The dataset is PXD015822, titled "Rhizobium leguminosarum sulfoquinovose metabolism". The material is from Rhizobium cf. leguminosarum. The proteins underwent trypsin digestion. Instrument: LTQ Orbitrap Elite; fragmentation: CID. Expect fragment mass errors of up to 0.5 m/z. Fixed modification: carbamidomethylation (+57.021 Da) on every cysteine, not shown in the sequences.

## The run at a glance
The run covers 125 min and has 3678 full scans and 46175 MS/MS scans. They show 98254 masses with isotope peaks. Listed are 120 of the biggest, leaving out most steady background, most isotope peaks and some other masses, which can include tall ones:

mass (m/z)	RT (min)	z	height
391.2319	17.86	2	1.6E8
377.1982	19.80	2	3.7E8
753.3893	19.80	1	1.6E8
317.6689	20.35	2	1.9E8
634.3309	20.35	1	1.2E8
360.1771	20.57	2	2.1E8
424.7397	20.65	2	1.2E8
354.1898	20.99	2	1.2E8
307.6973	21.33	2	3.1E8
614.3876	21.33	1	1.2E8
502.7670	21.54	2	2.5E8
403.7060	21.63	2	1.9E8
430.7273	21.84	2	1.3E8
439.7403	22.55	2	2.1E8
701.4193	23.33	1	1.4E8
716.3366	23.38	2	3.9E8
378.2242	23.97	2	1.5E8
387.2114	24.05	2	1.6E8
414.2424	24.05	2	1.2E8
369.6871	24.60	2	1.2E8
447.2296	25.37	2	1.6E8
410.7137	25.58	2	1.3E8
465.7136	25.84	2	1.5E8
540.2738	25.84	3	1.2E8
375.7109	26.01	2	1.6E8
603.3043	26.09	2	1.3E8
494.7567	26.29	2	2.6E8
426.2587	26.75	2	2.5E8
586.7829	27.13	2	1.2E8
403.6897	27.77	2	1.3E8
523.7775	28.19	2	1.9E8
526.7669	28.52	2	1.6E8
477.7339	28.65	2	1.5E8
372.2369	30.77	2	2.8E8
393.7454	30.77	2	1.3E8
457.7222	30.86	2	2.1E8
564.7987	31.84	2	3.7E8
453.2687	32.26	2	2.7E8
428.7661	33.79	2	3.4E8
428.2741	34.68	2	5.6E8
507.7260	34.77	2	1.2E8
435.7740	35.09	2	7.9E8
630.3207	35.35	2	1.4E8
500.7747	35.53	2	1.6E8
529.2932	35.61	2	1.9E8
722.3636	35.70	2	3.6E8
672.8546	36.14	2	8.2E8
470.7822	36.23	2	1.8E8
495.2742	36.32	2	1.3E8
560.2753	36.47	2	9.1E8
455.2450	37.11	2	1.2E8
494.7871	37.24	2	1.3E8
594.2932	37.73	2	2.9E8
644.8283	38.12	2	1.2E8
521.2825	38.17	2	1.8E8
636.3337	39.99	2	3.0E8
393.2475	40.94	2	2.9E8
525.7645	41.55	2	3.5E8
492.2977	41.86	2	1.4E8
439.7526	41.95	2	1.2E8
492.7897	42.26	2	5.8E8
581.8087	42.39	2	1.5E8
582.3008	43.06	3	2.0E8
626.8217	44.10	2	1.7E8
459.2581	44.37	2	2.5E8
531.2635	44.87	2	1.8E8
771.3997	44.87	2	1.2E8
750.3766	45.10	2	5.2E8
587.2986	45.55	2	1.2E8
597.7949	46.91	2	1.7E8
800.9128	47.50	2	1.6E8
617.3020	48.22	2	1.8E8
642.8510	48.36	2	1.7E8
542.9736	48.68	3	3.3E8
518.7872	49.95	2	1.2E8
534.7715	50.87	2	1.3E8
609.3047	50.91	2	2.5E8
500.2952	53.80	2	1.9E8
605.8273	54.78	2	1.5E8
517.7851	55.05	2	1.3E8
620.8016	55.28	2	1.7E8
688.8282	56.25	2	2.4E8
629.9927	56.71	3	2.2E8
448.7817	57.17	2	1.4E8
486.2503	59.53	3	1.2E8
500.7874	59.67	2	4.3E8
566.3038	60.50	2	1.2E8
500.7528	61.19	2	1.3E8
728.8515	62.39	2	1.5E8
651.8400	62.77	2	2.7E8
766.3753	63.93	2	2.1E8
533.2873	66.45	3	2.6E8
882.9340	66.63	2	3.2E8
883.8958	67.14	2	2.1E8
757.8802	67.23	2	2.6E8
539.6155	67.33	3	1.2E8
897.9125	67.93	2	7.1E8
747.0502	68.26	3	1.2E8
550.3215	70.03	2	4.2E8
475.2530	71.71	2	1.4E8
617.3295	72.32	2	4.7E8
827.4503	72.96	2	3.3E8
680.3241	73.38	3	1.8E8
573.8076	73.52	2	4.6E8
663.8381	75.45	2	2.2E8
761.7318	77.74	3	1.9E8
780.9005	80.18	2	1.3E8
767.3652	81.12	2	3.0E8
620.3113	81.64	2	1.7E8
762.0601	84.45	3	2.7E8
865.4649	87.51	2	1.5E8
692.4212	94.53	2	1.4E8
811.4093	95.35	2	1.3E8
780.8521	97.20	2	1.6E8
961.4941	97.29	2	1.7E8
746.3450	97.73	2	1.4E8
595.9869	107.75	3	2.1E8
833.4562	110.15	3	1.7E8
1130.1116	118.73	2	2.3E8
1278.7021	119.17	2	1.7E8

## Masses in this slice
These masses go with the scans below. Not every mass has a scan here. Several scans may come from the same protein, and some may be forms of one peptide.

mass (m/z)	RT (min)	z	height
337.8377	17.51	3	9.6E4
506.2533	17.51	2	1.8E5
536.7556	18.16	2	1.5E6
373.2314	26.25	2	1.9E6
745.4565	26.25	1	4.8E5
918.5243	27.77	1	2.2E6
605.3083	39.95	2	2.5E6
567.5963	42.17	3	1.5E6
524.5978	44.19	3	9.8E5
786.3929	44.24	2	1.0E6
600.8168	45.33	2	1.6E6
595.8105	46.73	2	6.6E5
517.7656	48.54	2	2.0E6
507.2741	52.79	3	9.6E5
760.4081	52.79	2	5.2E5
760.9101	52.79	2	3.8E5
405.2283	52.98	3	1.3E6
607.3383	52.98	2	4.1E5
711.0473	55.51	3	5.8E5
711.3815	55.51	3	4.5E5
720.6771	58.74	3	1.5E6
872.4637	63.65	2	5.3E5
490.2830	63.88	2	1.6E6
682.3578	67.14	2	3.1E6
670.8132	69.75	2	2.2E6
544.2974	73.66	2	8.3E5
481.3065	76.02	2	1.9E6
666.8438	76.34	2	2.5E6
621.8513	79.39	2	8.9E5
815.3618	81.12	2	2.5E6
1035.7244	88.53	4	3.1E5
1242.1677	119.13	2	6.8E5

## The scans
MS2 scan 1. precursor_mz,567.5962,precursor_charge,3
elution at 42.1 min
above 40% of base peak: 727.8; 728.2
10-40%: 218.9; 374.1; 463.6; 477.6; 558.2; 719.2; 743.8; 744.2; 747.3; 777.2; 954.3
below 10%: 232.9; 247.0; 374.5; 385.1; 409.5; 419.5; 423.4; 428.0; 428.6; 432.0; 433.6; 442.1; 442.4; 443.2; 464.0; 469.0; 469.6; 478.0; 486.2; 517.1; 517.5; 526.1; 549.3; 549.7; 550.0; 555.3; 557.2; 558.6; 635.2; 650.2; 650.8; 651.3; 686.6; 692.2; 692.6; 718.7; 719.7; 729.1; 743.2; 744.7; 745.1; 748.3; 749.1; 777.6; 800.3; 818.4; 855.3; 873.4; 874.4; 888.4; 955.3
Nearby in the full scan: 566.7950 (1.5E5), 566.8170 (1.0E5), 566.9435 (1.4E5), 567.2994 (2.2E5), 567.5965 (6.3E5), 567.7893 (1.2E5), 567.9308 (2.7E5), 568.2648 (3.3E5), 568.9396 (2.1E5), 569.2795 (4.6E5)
What each peak is: 650.2 y5, 747.3 y6, 374.1 y6++, 818.4 y7, 692.2 y12++, 727.8 y13++, 777.2 y14++, 247.0 b2, 442.1 b8++, 954.3 b9, 477.6 b9++, 526.1 b10++, 558.2 y10-NH3++ or y10-H2O++, 719.2 y13-NH3++ or y13-H2O++, 748.3 y6 isotope, 955.3 b9 isotope
Putative IDs:
1. FVANHGPCAPSMAWR, probability 99%

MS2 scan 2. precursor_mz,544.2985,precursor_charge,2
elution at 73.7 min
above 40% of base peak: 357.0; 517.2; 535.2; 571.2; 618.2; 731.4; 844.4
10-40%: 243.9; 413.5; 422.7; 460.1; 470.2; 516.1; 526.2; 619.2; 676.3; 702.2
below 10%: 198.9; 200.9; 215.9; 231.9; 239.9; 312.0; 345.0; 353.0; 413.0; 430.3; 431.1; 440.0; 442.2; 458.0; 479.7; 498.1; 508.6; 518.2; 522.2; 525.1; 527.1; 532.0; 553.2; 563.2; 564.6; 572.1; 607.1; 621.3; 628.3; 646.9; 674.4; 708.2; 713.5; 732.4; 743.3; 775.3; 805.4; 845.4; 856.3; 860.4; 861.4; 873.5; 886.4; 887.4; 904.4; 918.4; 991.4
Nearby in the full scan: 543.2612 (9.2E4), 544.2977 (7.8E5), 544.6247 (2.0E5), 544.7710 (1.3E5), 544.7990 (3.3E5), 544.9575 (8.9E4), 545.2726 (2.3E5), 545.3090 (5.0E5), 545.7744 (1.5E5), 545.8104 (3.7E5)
What each peak is: 231.9 y2, 345.0 y3, 460.1 y4, 517.2 y5, 618.2 y6, 731.4 y7, 844.4 y8, 422.7 y8++, 516.1 y9++, 243.9 b2, 357.0 b3, 470.2 b4, 571.2 b5, 628.3 b6, 743.3 b7, 856.3 b8, 553.2 b5-H2O, 215.9 a2, 535.2 parent-H2O++, 518.2 y5 isotope, 572.1 b5 isotope, 619.2 y6 isotope, 732.4 y7 isotope, 845.4 y8 isotope
Putative IDs:
1. GWLLTGDIGR, probability 99%

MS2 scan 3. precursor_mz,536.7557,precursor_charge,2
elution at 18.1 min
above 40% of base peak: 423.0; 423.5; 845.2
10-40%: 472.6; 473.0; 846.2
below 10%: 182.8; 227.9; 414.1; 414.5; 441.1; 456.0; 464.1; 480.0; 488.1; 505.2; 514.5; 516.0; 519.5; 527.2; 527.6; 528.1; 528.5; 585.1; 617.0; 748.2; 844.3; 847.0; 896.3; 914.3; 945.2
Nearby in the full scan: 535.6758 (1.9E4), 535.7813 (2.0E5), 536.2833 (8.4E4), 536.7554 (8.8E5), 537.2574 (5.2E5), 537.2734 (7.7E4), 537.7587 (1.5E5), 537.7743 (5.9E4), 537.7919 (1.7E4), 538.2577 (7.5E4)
What each peak is: 456.0 y4, 845.2 y7, 423.0 y7++, 472.6 y8++, 227.9 b3, 488.1 b5, 414.1 y7-H2O++, 527.6 parent-H2O++, 846.2 y7 isotope
Putative IDs:
1. GAVPYEGHDK, probability 99%

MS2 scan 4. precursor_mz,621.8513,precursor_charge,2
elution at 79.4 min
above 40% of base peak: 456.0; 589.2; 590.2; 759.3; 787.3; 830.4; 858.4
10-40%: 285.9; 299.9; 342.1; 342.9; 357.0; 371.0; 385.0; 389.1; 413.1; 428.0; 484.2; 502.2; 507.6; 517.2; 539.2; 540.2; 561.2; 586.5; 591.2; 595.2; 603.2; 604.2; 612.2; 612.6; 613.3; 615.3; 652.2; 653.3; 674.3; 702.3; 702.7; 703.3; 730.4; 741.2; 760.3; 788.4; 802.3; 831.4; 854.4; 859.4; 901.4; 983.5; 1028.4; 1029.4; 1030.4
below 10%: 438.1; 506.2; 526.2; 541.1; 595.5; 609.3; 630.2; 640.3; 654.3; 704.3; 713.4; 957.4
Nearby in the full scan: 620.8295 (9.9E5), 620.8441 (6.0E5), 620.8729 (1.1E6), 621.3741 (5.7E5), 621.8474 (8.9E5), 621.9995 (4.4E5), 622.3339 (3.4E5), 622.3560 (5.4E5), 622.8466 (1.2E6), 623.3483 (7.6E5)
What each peak is: 389.1 y3, 603.2 y5, 702.3 y6, 759.3 y7, 830.4 y8, 901.4 y9, 342.1 b3, 413.1 b4, 484.2 b5, 640.3 b7, 854.4 b9, 983.5 b10, 760.3 y7 isotope, 831.4 y8 isotope
Putative IDs:
1. LDLAAGVDVEIK, probability 99%

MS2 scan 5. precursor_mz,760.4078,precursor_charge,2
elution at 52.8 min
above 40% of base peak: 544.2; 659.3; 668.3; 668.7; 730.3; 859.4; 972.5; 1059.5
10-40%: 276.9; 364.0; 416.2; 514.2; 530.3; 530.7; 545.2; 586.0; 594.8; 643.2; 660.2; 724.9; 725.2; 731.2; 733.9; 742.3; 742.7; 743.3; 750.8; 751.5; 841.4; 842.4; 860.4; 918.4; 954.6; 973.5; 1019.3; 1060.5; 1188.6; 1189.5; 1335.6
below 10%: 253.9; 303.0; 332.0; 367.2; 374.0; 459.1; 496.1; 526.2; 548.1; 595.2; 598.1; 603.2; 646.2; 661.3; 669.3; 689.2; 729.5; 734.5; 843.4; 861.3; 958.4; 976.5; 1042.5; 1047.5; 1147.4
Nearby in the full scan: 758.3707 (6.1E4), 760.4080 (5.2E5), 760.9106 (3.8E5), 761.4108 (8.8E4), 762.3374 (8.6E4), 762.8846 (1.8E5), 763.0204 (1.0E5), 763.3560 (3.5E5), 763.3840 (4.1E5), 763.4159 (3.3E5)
What each peak is: 303.0 y2, 416.2 y3, 544.2 y4, 659.3 y5, 730.3 y6, 859.4 y7, 972.5 y8, 1059.5 y9, 1188.6 y10, 594.8 y10++, 1335.6 y11, 668.7 y11++, 724.9 y12++, 332.0 b3, 548.1 b5, 976.5 b9, 841.4 y7-H2O, 1042.5 y9-NH3, 643.2 b6-H2O, 958.4 b9-H2O, 530.3 y9++ or b5-H2O, 751.5 parent-H2O++, 545.2 y4 isotope, 660.2 y5 isotope, 731.2 y6 isotope, 860.4 y7 isotope, 973.5 y8 isotope, 1060.5 y9 isotope, 1189.5 y10 isotope
Putative IDs:
1. ALFESIEADQIKR, probability 99%

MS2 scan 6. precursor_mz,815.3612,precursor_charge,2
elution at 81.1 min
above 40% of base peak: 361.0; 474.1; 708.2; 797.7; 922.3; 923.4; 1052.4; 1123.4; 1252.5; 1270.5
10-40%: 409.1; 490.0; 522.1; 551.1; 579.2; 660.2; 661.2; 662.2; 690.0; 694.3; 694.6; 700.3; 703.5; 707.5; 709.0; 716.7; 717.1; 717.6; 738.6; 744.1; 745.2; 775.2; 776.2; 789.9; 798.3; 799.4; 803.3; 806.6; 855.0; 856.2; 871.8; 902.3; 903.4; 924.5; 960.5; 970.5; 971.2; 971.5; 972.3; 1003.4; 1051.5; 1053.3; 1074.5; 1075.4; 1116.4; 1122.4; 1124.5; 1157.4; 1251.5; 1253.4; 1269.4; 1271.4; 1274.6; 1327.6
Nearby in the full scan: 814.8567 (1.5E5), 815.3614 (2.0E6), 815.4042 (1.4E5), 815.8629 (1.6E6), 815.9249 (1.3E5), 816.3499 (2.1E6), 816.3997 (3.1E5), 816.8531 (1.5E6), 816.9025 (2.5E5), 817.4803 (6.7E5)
What each peak is: 474.1 y4, 660.2 y5, 775.2 y6, 922.3 y7, 1051.5 y8, 1122.4 y9, 1251.5 y10, 579.2 b6, 708.2 b7, 1269.4 b11, 551.1 a6, 361.0 y3 or b4-H2O, 709.0 b7 isotope
Putative IDs:
1. GSAYEAEFDWLGER, probability 99%

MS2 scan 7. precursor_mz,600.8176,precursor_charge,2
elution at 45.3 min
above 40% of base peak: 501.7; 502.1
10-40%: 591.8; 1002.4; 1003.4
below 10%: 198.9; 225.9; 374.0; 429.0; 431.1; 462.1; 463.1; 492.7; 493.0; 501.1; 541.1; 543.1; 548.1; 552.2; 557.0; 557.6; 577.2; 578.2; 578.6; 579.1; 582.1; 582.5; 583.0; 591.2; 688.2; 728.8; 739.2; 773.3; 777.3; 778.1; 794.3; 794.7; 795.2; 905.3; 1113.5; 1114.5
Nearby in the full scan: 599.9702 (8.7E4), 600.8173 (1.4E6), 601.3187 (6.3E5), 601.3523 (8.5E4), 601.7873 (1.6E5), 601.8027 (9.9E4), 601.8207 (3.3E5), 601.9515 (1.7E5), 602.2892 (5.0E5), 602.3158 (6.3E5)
What each peak is: 462.1 y4, 577.2 y5, 777.3 y7, 1002.4 y9, 501.7 y9++, 552.2 y10++, 198.9 b2, 739.2 b7, 492.7 y9-H2O++, 591.8 parent-H2O++, 463.1 y4 isotope, 778.1 y7 isotope, 1003.4 y9 isotope
Putative IDs:
1. PTPQTVDALMK, probability 99%

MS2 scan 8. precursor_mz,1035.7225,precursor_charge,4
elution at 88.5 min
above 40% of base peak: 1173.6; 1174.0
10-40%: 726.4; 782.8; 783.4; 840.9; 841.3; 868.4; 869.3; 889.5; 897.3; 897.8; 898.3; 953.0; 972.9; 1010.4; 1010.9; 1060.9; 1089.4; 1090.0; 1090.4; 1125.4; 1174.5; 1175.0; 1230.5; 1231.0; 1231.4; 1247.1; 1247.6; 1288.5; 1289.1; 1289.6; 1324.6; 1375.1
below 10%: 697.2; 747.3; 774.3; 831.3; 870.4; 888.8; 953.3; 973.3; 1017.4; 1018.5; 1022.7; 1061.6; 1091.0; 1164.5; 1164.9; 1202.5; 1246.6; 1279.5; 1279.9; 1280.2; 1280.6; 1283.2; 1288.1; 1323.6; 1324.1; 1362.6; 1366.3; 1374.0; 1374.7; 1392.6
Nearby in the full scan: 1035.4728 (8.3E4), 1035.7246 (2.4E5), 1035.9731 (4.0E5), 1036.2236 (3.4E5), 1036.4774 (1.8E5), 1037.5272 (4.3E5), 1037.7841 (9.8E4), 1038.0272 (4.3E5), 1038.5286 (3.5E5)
What each peak is: 1089.4 y19++, 1174.0 y21++, 1230.5 y22++, 1288.1 y23++, 1323.6 y24++, 1374.0 y25++, 869.3 b8, 1279.5 b12, 1392.6 b13, 747.3 b14++, 726.4 y6-H2O, 782.8 b15++ or y21+++, 841.3 y7 or a8, 1060.9 b21++ or y18++, 870.4 b8 isotope
Putative IDs:
1. M(ox)GPFPHDAPPSEITADNPAGTDGFEFVEFAHPEPETLR with an M+1 precursor, probability 75%
2. M(ox)GPFPHDAPPSEITADN(deam)PAGTDGFEFVEFAHPEPETLR, probability 15%

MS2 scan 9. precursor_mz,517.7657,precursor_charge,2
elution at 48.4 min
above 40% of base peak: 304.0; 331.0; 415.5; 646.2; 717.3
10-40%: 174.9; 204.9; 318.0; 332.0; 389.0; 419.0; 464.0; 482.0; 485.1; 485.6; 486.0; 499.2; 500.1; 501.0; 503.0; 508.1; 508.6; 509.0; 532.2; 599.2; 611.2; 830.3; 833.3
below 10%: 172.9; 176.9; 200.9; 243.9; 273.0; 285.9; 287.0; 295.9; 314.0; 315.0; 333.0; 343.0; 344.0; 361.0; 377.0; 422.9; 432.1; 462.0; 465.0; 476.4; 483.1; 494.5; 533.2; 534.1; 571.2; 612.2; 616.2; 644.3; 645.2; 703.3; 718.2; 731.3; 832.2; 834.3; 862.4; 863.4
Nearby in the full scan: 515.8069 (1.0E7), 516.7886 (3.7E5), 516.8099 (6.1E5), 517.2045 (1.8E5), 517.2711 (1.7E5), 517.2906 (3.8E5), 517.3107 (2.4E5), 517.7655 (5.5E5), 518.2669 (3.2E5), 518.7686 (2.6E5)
What each peak is: 174.9 y1, 304.0 y2, 419.0 y3, 532.2 y4, 646.2 y5, 717.3 y6, 830.3 y7, 415.5 y7++, 204.9 b2, 318.0 b3, 389.0 b4, 503.0 b5, 616.2 b6, 731.3 b7, 285.9 y2-H2O, 485.1 b5-H2O, 599.2 b6-NH3, 176.9 a2, 361.0 a4, 832.2 a8, 508.6 parent-H2O++, 533.2 y4 isotope, 718.2 y6 isotope
Putative IDs:
1. GFIANLDER, probability 99%

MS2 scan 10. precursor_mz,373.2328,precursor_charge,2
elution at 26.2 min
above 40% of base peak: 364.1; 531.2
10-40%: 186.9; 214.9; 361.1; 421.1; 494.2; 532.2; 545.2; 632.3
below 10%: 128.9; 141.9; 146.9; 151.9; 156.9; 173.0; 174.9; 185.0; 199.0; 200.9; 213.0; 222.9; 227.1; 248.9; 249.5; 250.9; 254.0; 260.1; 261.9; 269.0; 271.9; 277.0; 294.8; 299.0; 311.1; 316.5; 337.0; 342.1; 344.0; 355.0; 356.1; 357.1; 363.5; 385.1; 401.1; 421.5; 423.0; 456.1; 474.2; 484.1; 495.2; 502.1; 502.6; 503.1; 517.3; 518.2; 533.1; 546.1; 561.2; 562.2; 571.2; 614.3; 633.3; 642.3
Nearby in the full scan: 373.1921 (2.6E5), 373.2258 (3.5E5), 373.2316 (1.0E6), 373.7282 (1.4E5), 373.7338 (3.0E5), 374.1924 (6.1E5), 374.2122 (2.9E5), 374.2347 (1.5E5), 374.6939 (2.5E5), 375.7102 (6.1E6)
What each peak is: 261.9 y2, 361.1 y3, 474.2 y4, 531.2 y5, 632.3 y6, 214.9 b2, 271.9 b3, 385.1 b4, 484.1 b5, 254.0 b3-H2O, 186.9 a2, 357.1 a4, 364.1 parent-H2O++, 532.2 y5 isotope, 633.3 y6 isotope
Putative IDs:
1. ITGLVSR, probability 95%

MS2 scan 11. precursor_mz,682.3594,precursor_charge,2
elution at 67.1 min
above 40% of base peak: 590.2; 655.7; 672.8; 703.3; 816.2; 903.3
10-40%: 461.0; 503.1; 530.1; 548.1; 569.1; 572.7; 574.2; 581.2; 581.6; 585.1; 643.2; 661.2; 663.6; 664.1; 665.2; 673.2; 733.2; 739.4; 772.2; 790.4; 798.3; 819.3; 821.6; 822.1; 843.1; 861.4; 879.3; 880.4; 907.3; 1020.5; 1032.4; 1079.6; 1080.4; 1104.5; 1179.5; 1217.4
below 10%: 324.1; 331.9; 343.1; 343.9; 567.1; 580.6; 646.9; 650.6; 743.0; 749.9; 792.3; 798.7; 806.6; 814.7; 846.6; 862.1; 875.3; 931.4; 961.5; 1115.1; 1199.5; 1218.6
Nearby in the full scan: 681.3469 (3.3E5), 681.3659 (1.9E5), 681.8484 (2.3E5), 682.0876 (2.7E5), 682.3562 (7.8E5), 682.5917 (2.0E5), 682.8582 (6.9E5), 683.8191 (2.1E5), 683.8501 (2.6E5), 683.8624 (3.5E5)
Relative to scan 5, the neutral mass is about 156.10 Da lighter. Shared peaks include that scan's b3 and b5. Shifted by that mass: that scan's y5 to 503.1 (y4 here), y6 to 574.2 (y5 here), y7 to 703.3 (y6 here), y8 to 816.2 (y7 here), y9 to 903.3 (y8 here).
What each peak is: 503.1 y4, 574.2 y5, 703.3 y6, 816.2 y7, 903.3 y8, 1032.4 y9, 1179.5 y10, 590.2 y10++, 646.9 y11++, 331.9 b3, 461.0 b4, 548.1 b5, 661.2 b6, 790.4 b7, 861.4 b8, 1104.5 b10, 1217.4 b11, 798.3 y7-H2O, 530.1 b5-H2O, 643.2 b6-H2O, 772.2 b7-H2O, 1199.5 b11-H2O, 673.2 parent-H2O++
Putative IDs:
1. ALFESIEADQIK, probability 99%

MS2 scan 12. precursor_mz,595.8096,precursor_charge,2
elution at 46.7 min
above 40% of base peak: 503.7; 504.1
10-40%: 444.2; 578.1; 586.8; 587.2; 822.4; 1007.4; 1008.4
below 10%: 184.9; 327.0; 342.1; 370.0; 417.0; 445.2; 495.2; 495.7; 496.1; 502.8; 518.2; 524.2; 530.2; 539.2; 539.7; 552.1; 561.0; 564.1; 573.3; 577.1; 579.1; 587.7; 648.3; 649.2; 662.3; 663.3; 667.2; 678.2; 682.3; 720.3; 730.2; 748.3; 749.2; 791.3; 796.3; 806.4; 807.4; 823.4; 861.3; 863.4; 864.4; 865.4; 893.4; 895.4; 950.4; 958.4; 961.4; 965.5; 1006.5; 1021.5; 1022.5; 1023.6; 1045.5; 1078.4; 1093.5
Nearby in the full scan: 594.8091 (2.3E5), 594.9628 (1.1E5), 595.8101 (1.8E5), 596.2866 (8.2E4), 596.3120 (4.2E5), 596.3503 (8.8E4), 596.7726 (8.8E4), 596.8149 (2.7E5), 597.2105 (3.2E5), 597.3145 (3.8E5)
What each peak is: no ion series assigned
Putative IDs: not identified

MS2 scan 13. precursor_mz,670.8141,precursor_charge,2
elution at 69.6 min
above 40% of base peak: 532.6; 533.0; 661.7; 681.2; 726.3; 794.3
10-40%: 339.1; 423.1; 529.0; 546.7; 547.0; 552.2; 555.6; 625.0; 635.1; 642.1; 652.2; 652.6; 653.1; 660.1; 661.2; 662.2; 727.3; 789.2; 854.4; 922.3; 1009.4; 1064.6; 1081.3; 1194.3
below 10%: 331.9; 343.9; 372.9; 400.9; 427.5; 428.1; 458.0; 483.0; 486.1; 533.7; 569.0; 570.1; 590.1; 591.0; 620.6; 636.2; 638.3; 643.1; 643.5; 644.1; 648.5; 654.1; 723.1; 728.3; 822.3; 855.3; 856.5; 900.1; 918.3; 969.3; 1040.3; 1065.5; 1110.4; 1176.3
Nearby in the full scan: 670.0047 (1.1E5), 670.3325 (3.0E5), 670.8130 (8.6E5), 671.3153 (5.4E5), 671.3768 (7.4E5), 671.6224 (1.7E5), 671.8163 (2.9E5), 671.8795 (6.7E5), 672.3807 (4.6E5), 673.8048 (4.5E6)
What each peak is: 423.1 y3, 552.2 y4, 681.2 y5, 794.3 y6, 922.3 y7, 1009.4 y8, 1110.4 y9, 555.6 y9++, 331.9 b3, 547.0 b5, 660.1 b6, 789.2 b7, 918.3 b8, 1081.3 b9, 1194.3 b10, 546.7 y9-H2O++, 400.9 b4-H2O, 529.0 b5-H2O, 642.1 b6-H2O, 1176.3 b10-H2O, 661.7 parent-H2O++
Putative IDs:
1. DDTSQIEEYLK, probability 99%

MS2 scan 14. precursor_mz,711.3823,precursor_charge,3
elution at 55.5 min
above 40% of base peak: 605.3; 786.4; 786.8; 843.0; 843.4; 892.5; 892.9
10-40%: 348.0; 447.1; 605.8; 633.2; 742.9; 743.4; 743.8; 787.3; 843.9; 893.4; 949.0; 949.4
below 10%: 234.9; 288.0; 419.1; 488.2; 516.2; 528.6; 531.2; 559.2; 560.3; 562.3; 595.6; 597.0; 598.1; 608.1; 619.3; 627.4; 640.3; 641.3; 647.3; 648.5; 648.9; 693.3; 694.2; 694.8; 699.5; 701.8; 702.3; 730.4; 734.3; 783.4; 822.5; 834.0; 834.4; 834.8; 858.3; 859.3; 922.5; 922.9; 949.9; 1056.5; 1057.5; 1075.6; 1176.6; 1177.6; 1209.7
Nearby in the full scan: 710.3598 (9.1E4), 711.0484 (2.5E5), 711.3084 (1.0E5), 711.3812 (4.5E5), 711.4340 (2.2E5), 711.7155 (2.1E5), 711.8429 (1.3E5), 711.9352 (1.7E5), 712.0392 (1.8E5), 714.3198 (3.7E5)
What each peak is: 288.0 y2, 488.2 y4, 559.2 y5, 743.4 y7, 1056.5 y10, 528.6 y10++, 742.9 y14++, 786.4 y15++, 843.4 y16++, 892.9 y17++, 595.6 y17+++, 949.0 y18++, 633.2 y18+++, 234.9 b2, 348.0 b3, 447.1 b4, 560.3 b5, 647.3 b6, 1075.6 b10, 730.4 b14++, 822.5 b16++, 922.9 b18++, 783.4 b8-H2O
Putative IDs:
1. AYIVLSPGHHPSEALAAEIR with an M+1 precursor, probability 99%

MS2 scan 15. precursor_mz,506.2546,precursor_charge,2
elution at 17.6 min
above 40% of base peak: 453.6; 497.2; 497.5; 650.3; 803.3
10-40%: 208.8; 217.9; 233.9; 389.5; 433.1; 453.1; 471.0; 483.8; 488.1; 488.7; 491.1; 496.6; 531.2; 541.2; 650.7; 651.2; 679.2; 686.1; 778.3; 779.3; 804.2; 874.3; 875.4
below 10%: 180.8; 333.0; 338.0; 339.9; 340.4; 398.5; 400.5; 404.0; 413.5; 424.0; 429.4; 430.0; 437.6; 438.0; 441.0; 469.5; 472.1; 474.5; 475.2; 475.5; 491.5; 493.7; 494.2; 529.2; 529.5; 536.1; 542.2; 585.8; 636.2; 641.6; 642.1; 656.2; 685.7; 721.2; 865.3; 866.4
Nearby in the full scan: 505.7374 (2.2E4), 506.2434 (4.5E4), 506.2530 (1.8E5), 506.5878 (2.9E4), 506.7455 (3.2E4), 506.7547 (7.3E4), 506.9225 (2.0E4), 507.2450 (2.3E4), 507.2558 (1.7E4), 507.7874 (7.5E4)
What each peak is: 233.9 y2, 333.0 y3, 404.0 y4, 541.2 y5, 656.2 y6, 803.3 y7, 874.3 y8, 437.6 y8++, 208.8 b2, 471.0 b4, 679.2 b6, 778.3 b7, 865.3 b8, 338.0 b3-H2O, 453.1 b4-H2O, 497.2 parent-H2O++, 472.1 b4 isotope, 542.2 y5 isotope, 779.3 b7 isotope, 804.2 y7 isotope, 875.4 y8 isotope
Putative IDs:
1. HAFDHAVSK, probability 99%

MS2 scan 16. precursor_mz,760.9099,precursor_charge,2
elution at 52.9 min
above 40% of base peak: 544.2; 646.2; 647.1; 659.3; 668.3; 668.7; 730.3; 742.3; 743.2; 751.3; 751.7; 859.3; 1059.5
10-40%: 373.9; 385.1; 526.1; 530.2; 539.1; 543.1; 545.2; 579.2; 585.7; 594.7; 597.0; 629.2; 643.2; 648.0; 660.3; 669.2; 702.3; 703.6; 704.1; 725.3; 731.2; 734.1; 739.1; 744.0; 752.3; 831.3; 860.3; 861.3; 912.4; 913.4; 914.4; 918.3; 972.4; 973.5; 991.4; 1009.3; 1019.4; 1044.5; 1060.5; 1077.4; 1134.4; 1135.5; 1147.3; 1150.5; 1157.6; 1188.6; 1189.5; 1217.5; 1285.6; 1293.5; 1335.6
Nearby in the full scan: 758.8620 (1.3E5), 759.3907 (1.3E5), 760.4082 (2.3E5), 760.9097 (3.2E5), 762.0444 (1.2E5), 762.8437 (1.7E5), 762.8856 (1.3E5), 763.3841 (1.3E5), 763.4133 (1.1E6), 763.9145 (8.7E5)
What each peak is: 544.2 y4, 659.3 y5, 730.3 y6, 859.3 y7, 972.4 y8, 1059.5 y9, 1188.6 y10, 594.7 y10++, 1335.6 y11, 668.7 y11++, 1217.5 b11, 643.2 b6-H2O, 530.2 b5-H2O or y9++, 751.3 parent-H2O++, 545.2 y4 isotope, 660.3 y5 isotope, 731.2 y6 isotope, 860.3 y7 isotope, 973.5 y8 isotope, 1060.5 y9 isotope, 1189.5 y10 isotope
Putative IDs:
1. ALFESIEADQIKR with an M+1 precursor, probability 99%

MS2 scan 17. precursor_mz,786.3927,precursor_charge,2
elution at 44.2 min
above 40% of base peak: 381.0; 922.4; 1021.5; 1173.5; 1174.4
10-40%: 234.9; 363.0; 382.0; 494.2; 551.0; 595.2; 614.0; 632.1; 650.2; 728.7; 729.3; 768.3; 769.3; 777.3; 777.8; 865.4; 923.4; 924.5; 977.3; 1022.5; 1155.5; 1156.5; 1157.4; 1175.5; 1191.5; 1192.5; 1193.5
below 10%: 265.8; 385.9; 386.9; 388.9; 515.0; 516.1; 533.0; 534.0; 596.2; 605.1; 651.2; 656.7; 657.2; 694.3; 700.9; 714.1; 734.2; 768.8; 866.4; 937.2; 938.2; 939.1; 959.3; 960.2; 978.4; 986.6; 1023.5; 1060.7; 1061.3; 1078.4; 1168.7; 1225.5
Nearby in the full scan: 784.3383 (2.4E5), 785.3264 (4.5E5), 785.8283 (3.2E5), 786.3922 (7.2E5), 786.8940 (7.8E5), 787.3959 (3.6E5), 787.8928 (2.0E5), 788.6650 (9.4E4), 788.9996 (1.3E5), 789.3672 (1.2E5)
What each peak is: 381.0 y3, 494.2 y4, 595.2 y5, 694.3 y6, 865.4 y8, 922.4 y9, 1021.5 y10, 1225.5 y12, 656.7 y13++, 728.7 y15++, 551.0 b6, 650.2 b7, 977.3 b11, 1078.4 b12, 1191.5 b13, 363.0 y3-H2O, 385.9 b5-H2O, 533.0 b6-H2O, 632.1 b7-H2O, 959.3 b11-H2O, 1061.3 b12-NH3, 1173.5 b13-H2O, 777.3 parent-H2O++, 382.0 y3 isotope, 596.2 y5 isotope, 651.2 b7 isotope, 923.4 y9 isotope, 978.4 b11 isotope, 1022.5 y10 isotope, 1174.4 b13-H2O isotope, 1192.5 b13 isotope
Putative IDs:
1. DGSSGFVGGNVTIPHK, probability 99%

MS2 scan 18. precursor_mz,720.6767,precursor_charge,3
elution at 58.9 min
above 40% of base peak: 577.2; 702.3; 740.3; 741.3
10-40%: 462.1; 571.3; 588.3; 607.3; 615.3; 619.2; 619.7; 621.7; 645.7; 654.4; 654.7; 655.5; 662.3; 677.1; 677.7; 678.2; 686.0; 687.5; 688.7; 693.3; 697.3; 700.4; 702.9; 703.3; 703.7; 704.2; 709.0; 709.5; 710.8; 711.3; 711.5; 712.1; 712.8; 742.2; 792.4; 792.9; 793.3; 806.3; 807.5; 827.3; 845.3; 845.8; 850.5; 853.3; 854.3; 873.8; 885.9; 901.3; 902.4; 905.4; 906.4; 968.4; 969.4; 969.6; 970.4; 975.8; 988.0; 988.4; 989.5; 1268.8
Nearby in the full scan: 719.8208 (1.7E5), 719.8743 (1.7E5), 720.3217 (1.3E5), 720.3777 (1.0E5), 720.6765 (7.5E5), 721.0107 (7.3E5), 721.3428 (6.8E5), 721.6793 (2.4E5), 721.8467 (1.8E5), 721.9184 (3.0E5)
What each peak is: 462.1 y4, 577.2 y5, 740.3 y6, 853.3 y7, 968.4 y8, 677.7 y12++, 806.3 b8, 905.4 b9, 654.7 b13++, 710.8 b14++, 792.9 b15++, 885.9 b17++, 969.4 y8 isotope
Putative IDs:
1. GEGIQHIAVGTEDIYDATDR, probability 99%

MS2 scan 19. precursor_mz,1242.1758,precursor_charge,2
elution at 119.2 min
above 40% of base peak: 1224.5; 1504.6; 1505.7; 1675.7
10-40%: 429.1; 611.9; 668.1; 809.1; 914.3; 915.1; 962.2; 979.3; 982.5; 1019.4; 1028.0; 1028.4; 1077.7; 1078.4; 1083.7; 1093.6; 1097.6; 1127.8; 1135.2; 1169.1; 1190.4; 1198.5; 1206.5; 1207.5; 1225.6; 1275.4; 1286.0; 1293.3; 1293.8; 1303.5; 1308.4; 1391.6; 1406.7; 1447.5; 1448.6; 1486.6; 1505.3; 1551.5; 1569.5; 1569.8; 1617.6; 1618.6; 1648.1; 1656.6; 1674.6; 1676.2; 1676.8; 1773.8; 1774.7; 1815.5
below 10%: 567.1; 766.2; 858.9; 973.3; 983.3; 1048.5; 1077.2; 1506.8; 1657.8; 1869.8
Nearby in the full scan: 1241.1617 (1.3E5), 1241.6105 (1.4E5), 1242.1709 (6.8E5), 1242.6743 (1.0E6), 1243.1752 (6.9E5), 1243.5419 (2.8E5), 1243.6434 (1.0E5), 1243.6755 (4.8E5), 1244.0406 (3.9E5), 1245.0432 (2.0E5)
What each peak is: 668.1 y6, 914.3 y8, 1077.2 y9, 1190.4 y10, 1303.5 y11, 1447.5 y13, 1504.6 y14, 1617.6 y15, 1674.6 y16, 1773.8 y17, 1028.4 y20++, 1077.7 y21++, 1135.2 y22++, 429.1 b4, 979.3 b10, 1093.6 b12, 1293.8 b14, 1406.7 b15, 1569.8 b16, 1486.6 y14-H2O, 1869.8 y18-NH3, 1275.4 b14-H2O, 809.1 b8 or y15++, 915.1 y8 isotope, 1448.6 y13 isotope, 1618.6 y15 isotope, 1774.7 y17 isotope
Putative IDs:
1. TLDVPAIVGIGGSLLYFVETYGAK, probability 65%
2. ALDVPTIVGIGGSLLYFVETYGAK, probability 30%

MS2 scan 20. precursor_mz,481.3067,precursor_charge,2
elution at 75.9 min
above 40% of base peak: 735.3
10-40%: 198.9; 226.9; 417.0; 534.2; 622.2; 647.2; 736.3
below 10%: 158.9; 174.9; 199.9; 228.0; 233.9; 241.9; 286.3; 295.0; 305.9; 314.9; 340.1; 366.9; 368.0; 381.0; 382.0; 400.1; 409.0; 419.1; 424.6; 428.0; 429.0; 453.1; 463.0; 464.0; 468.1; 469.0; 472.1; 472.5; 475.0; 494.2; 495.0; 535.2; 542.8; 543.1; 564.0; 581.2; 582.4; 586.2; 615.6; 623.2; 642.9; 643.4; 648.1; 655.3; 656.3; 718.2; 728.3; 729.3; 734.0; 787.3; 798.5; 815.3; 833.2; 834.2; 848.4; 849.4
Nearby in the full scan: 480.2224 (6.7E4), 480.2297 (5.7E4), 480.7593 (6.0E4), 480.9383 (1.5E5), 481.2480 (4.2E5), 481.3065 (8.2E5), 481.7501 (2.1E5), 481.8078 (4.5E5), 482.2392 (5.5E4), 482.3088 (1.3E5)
What each peak is: 233.9 y2, 381.0 y3, 494.2 y4, 622.2 y5, 735.3 y6, 368.0 y6++, 848.4 y7, 226.9 b2, 340.1 b3, 468.1 b4, 581.2 b5, 728.3 b6, 198.9 a2, 472.1 parent-H2O++, 382.0 y3 isotope, 495.0 y4 isotope, 582.4 b5 isotope, 623.2 y5 isotope, 729.3 b6 isotope, 736.3 y6 isotope, 849.4 y7 isotope
Putative IDs:
1. ILLQIFSK, probability 99%

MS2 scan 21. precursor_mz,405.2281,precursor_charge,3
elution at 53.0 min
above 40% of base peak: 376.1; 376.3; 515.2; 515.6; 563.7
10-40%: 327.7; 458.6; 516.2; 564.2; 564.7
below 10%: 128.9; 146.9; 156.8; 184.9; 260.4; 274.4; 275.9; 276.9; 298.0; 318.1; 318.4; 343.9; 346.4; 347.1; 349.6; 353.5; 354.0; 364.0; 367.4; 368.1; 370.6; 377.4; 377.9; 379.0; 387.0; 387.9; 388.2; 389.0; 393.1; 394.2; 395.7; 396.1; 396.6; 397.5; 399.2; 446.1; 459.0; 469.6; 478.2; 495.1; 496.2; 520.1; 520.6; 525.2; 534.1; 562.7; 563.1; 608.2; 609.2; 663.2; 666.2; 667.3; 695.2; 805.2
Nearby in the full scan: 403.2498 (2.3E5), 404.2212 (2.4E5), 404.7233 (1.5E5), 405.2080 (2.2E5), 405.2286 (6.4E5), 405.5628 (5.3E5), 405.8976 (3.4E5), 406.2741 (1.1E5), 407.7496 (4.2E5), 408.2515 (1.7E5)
What each peak is: 446.1 y3, 458.6 y7++, 515.2 y8++, 563.7 y9++, 376.3 y9+++
Putative IDs:
1. SPLIHGYWLK, probability 99%

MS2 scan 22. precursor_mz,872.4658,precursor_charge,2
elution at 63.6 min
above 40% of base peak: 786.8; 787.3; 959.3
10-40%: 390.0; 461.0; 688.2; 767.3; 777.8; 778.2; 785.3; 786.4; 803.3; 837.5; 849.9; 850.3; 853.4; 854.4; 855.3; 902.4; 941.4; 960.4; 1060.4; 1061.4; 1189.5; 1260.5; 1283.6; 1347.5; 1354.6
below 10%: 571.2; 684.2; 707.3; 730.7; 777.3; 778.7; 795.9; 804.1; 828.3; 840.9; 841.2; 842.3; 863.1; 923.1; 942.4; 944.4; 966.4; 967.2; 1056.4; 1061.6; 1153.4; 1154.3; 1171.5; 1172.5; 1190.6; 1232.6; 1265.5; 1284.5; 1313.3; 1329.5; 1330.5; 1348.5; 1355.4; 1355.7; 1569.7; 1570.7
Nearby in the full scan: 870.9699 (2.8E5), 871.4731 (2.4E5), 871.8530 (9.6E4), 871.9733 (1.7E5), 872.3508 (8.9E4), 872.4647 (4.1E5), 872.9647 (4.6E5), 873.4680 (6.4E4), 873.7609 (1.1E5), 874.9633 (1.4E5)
What each peak is: 390.0 y3, 461.0 y4, 688.2 y6, 803.3 y7, 902.4 y8, 959.3 y9, 1060.4 y10, 1189.5 y11, 1260.5 y12, 1347.5 y13, 730.7 y14++, 787.3 y15++, 684.2 b7, 785.3 b8, 842.3 b9, 941.4 b10, 1056.4 b11, 1283.6 b13, 1354.6 b14, 1569.7 b16, 1171.5 y11-H2O, 1329.5 y13-H2O, 1330.5 y13-NH3, 767.3 b8-H2O, 1153.4 b12-NH3, 1265.5 b13-H2O, 960.4 y9 isotope, 1061.4 y10 isotope, 1154.3 b12-NH3 isotope, 1190.6 y11 isotope, 1284.5 b13 isotope, 1348.5 y13 isotope, 1355.4 b14 isotope, 1570.7 b16 isotope
Putative IDs:
1. VALISAETGVDNIASQR, probability 99%

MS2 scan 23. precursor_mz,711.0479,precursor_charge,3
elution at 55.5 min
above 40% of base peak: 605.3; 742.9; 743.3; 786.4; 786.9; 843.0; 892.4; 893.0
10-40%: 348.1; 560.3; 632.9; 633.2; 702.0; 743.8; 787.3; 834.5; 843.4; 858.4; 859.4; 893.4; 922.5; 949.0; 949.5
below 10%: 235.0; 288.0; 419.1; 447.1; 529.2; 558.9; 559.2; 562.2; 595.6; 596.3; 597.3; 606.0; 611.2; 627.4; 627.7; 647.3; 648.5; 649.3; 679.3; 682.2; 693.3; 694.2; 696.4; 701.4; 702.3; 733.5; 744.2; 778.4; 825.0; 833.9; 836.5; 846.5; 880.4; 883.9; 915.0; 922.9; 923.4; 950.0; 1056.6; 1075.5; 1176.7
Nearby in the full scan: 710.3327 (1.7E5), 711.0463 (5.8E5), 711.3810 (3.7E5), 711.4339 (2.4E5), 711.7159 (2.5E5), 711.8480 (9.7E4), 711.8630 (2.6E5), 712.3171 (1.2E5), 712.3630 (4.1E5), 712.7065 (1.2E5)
What each peak is: 288.0 y2, 559.2 y5, 1056.6 y10, 742.9 y14++, 786.4 y15++, 843.0 y16++, 892.4 y17++, 949.5 y18++, 633.2 y18+++, 235.0 b2, 348.1 b3, 447.1 b4, 560.3 b5, 647.3 b6, 1075.5 b10, 858.4 b17++, 922.5 b18++
Putative IDs:
1. AYIVLSPGHHPSEALAAEIR, probability 99%

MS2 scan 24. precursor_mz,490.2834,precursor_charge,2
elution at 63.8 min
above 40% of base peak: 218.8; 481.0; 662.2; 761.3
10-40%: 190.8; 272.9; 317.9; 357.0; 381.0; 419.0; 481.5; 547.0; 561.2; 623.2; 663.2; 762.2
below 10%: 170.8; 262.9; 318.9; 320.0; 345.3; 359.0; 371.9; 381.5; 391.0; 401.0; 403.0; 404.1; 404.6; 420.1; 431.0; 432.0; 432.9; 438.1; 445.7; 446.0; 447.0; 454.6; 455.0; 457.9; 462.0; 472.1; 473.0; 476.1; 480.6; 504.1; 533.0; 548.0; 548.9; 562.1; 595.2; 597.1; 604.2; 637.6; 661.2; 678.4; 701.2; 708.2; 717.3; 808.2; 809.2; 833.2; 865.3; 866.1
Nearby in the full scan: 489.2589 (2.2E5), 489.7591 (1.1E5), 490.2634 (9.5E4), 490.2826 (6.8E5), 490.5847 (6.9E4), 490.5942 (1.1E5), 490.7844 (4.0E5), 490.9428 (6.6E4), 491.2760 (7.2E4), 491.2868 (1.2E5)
What each peak is: 357.0 y3, 504.1 y4, 561.2 y5, 662.2 y6, 761.3 y7, 381.0 y7++, 218.8 b2, 317.9 b3, 419.0 b4, 476.1 b5, 623.2 b6, 833.2 b8, 401.0 b4-H2O, 190.8 a2, 595.2 a6, 481.0 parent-H2O++, 420.1 b4 isotope, 562.1 y5 isotope, 663.2 y6 isotope, 762.2 y7 isotope
Putative IDs:
1. AFVTGFPIK, probability 99%

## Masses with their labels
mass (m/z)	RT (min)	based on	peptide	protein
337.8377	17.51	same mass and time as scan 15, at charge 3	HAFDHAVSK	hppD
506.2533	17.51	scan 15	HAFDHAVSK	hppD
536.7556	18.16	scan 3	GAVPYEGHDK	hppD
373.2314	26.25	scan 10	ITGLVSR	hppD
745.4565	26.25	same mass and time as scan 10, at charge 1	ITGLVSR	hppD
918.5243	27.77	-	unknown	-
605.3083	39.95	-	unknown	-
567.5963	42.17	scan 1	FVANHGPCAPSMAWR	hppD
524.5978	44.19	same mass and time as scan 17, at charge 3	DGSSGFVGGNVTIPHK	a variant or close relative of Shikimate dehydrogenase (A0ACD5F3W3)
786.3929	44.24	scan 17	DGSSGFVGGNVTIPHK	a variant or close relative of Shikimate dehydrogenase (A0ACD5F3W3)
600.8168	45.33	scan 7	PTPQTVDALMK	rpsJ
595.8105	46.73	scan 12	unknown	-
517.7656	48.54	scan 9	GFIANLDER	Shikimate dehydrogenase (A0ACD5F3W3)
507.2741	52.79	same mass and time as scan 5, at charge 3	ALFESIEADQIKR	hppD
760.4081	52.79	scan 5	ALFESIEADQIKR	hppD
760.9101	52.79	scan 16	ALFESIEADQIKR with an M+1 precursor	hppD
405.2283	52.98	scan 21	SPLIHGYWLK	Shikimate dehydrogenase (A0ACD5F3W3)
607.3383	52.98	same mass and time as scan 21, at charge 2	SPLIHGYWLK	Shikimate dehydrogenase (A0ACD5F3W3)
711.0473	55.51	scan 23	AYIVLSPGHHPSEALAAEIR	AMP-binding protein (A0A6N9ZB60)
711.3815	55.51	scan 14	AYIVLSPGHHPSEALAAEIR with an M+1 precursor	AMP-binding protein (A0A6N9ZB60)
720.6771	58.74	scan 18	GEGIQHIAVGTEDIYDATDR	hppD
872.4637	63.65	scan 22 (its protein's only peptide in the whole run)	VALISAETGVDNIASQR	GNAT family N-acetyltransferase (A0A6P0B9R9) (rests on one peptide)
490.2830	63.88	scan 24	AFVTGFPIK	Shikimate dehydrogenase (A0ACD5F3W3)
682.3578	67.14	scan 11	ALFESIEADQIK	hppD
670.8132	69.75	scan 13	DDTSQIEEYLK	hppD
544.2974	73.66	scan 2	GWLLTGDIGR	AMP-binding protein (A0A6N9ZB60)
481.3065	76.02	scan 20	ILLQIFSK	hppD
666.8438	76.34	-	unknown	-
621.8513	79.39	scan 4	LDLAAGVDVEIK	rpsJ
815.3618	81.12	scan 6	GSAYEAEFDWLGER	a variant or close relative of hppD
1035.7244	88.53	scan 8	M(ox)GPFPHDAPPSEITADNPAGTDGFEFVEFAHPEPETLR with an M+1 precursor (uncertain)	hppD
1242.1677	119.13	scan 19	TLDVPAIVGIGGSLLYFVETYGAK (uncertain)	hppD, if the peptide is right

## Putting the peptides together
- Scans 1, 3, 5, 6, 8, 10, 11, 13, 15, 16, 18 and 20: 11 peptides of 4-hydroxyphenylpyruvate dioxygenase (hppD, A0A7Y2R3L5, Rhizobium laguerreae) or of its close relatives. Scan 19 may belong here too.
- Scans 2, 14 and 23: 2 peptides of AMP-binding protein (GR206_06885, A0A6N9ZB60, Rhizobium laguerreae). These scans cover residues 414-423 and 481-500 of its 543 residues.
- Scans 4 and 7: 2 peptides of Small ribosomal subunit protein uS10 (rpsJ, B5ZYT4, Rhizobium leguminosarum). These scans cover residues 79-101 of its 102 residues.
- Scans 9, 17, 21 and 24: 4 peptides of Shikimate dehydrogenase (A4A59_023050, A0ACD5F3W3, Rhizobium leguminosarum) or of its close relatives.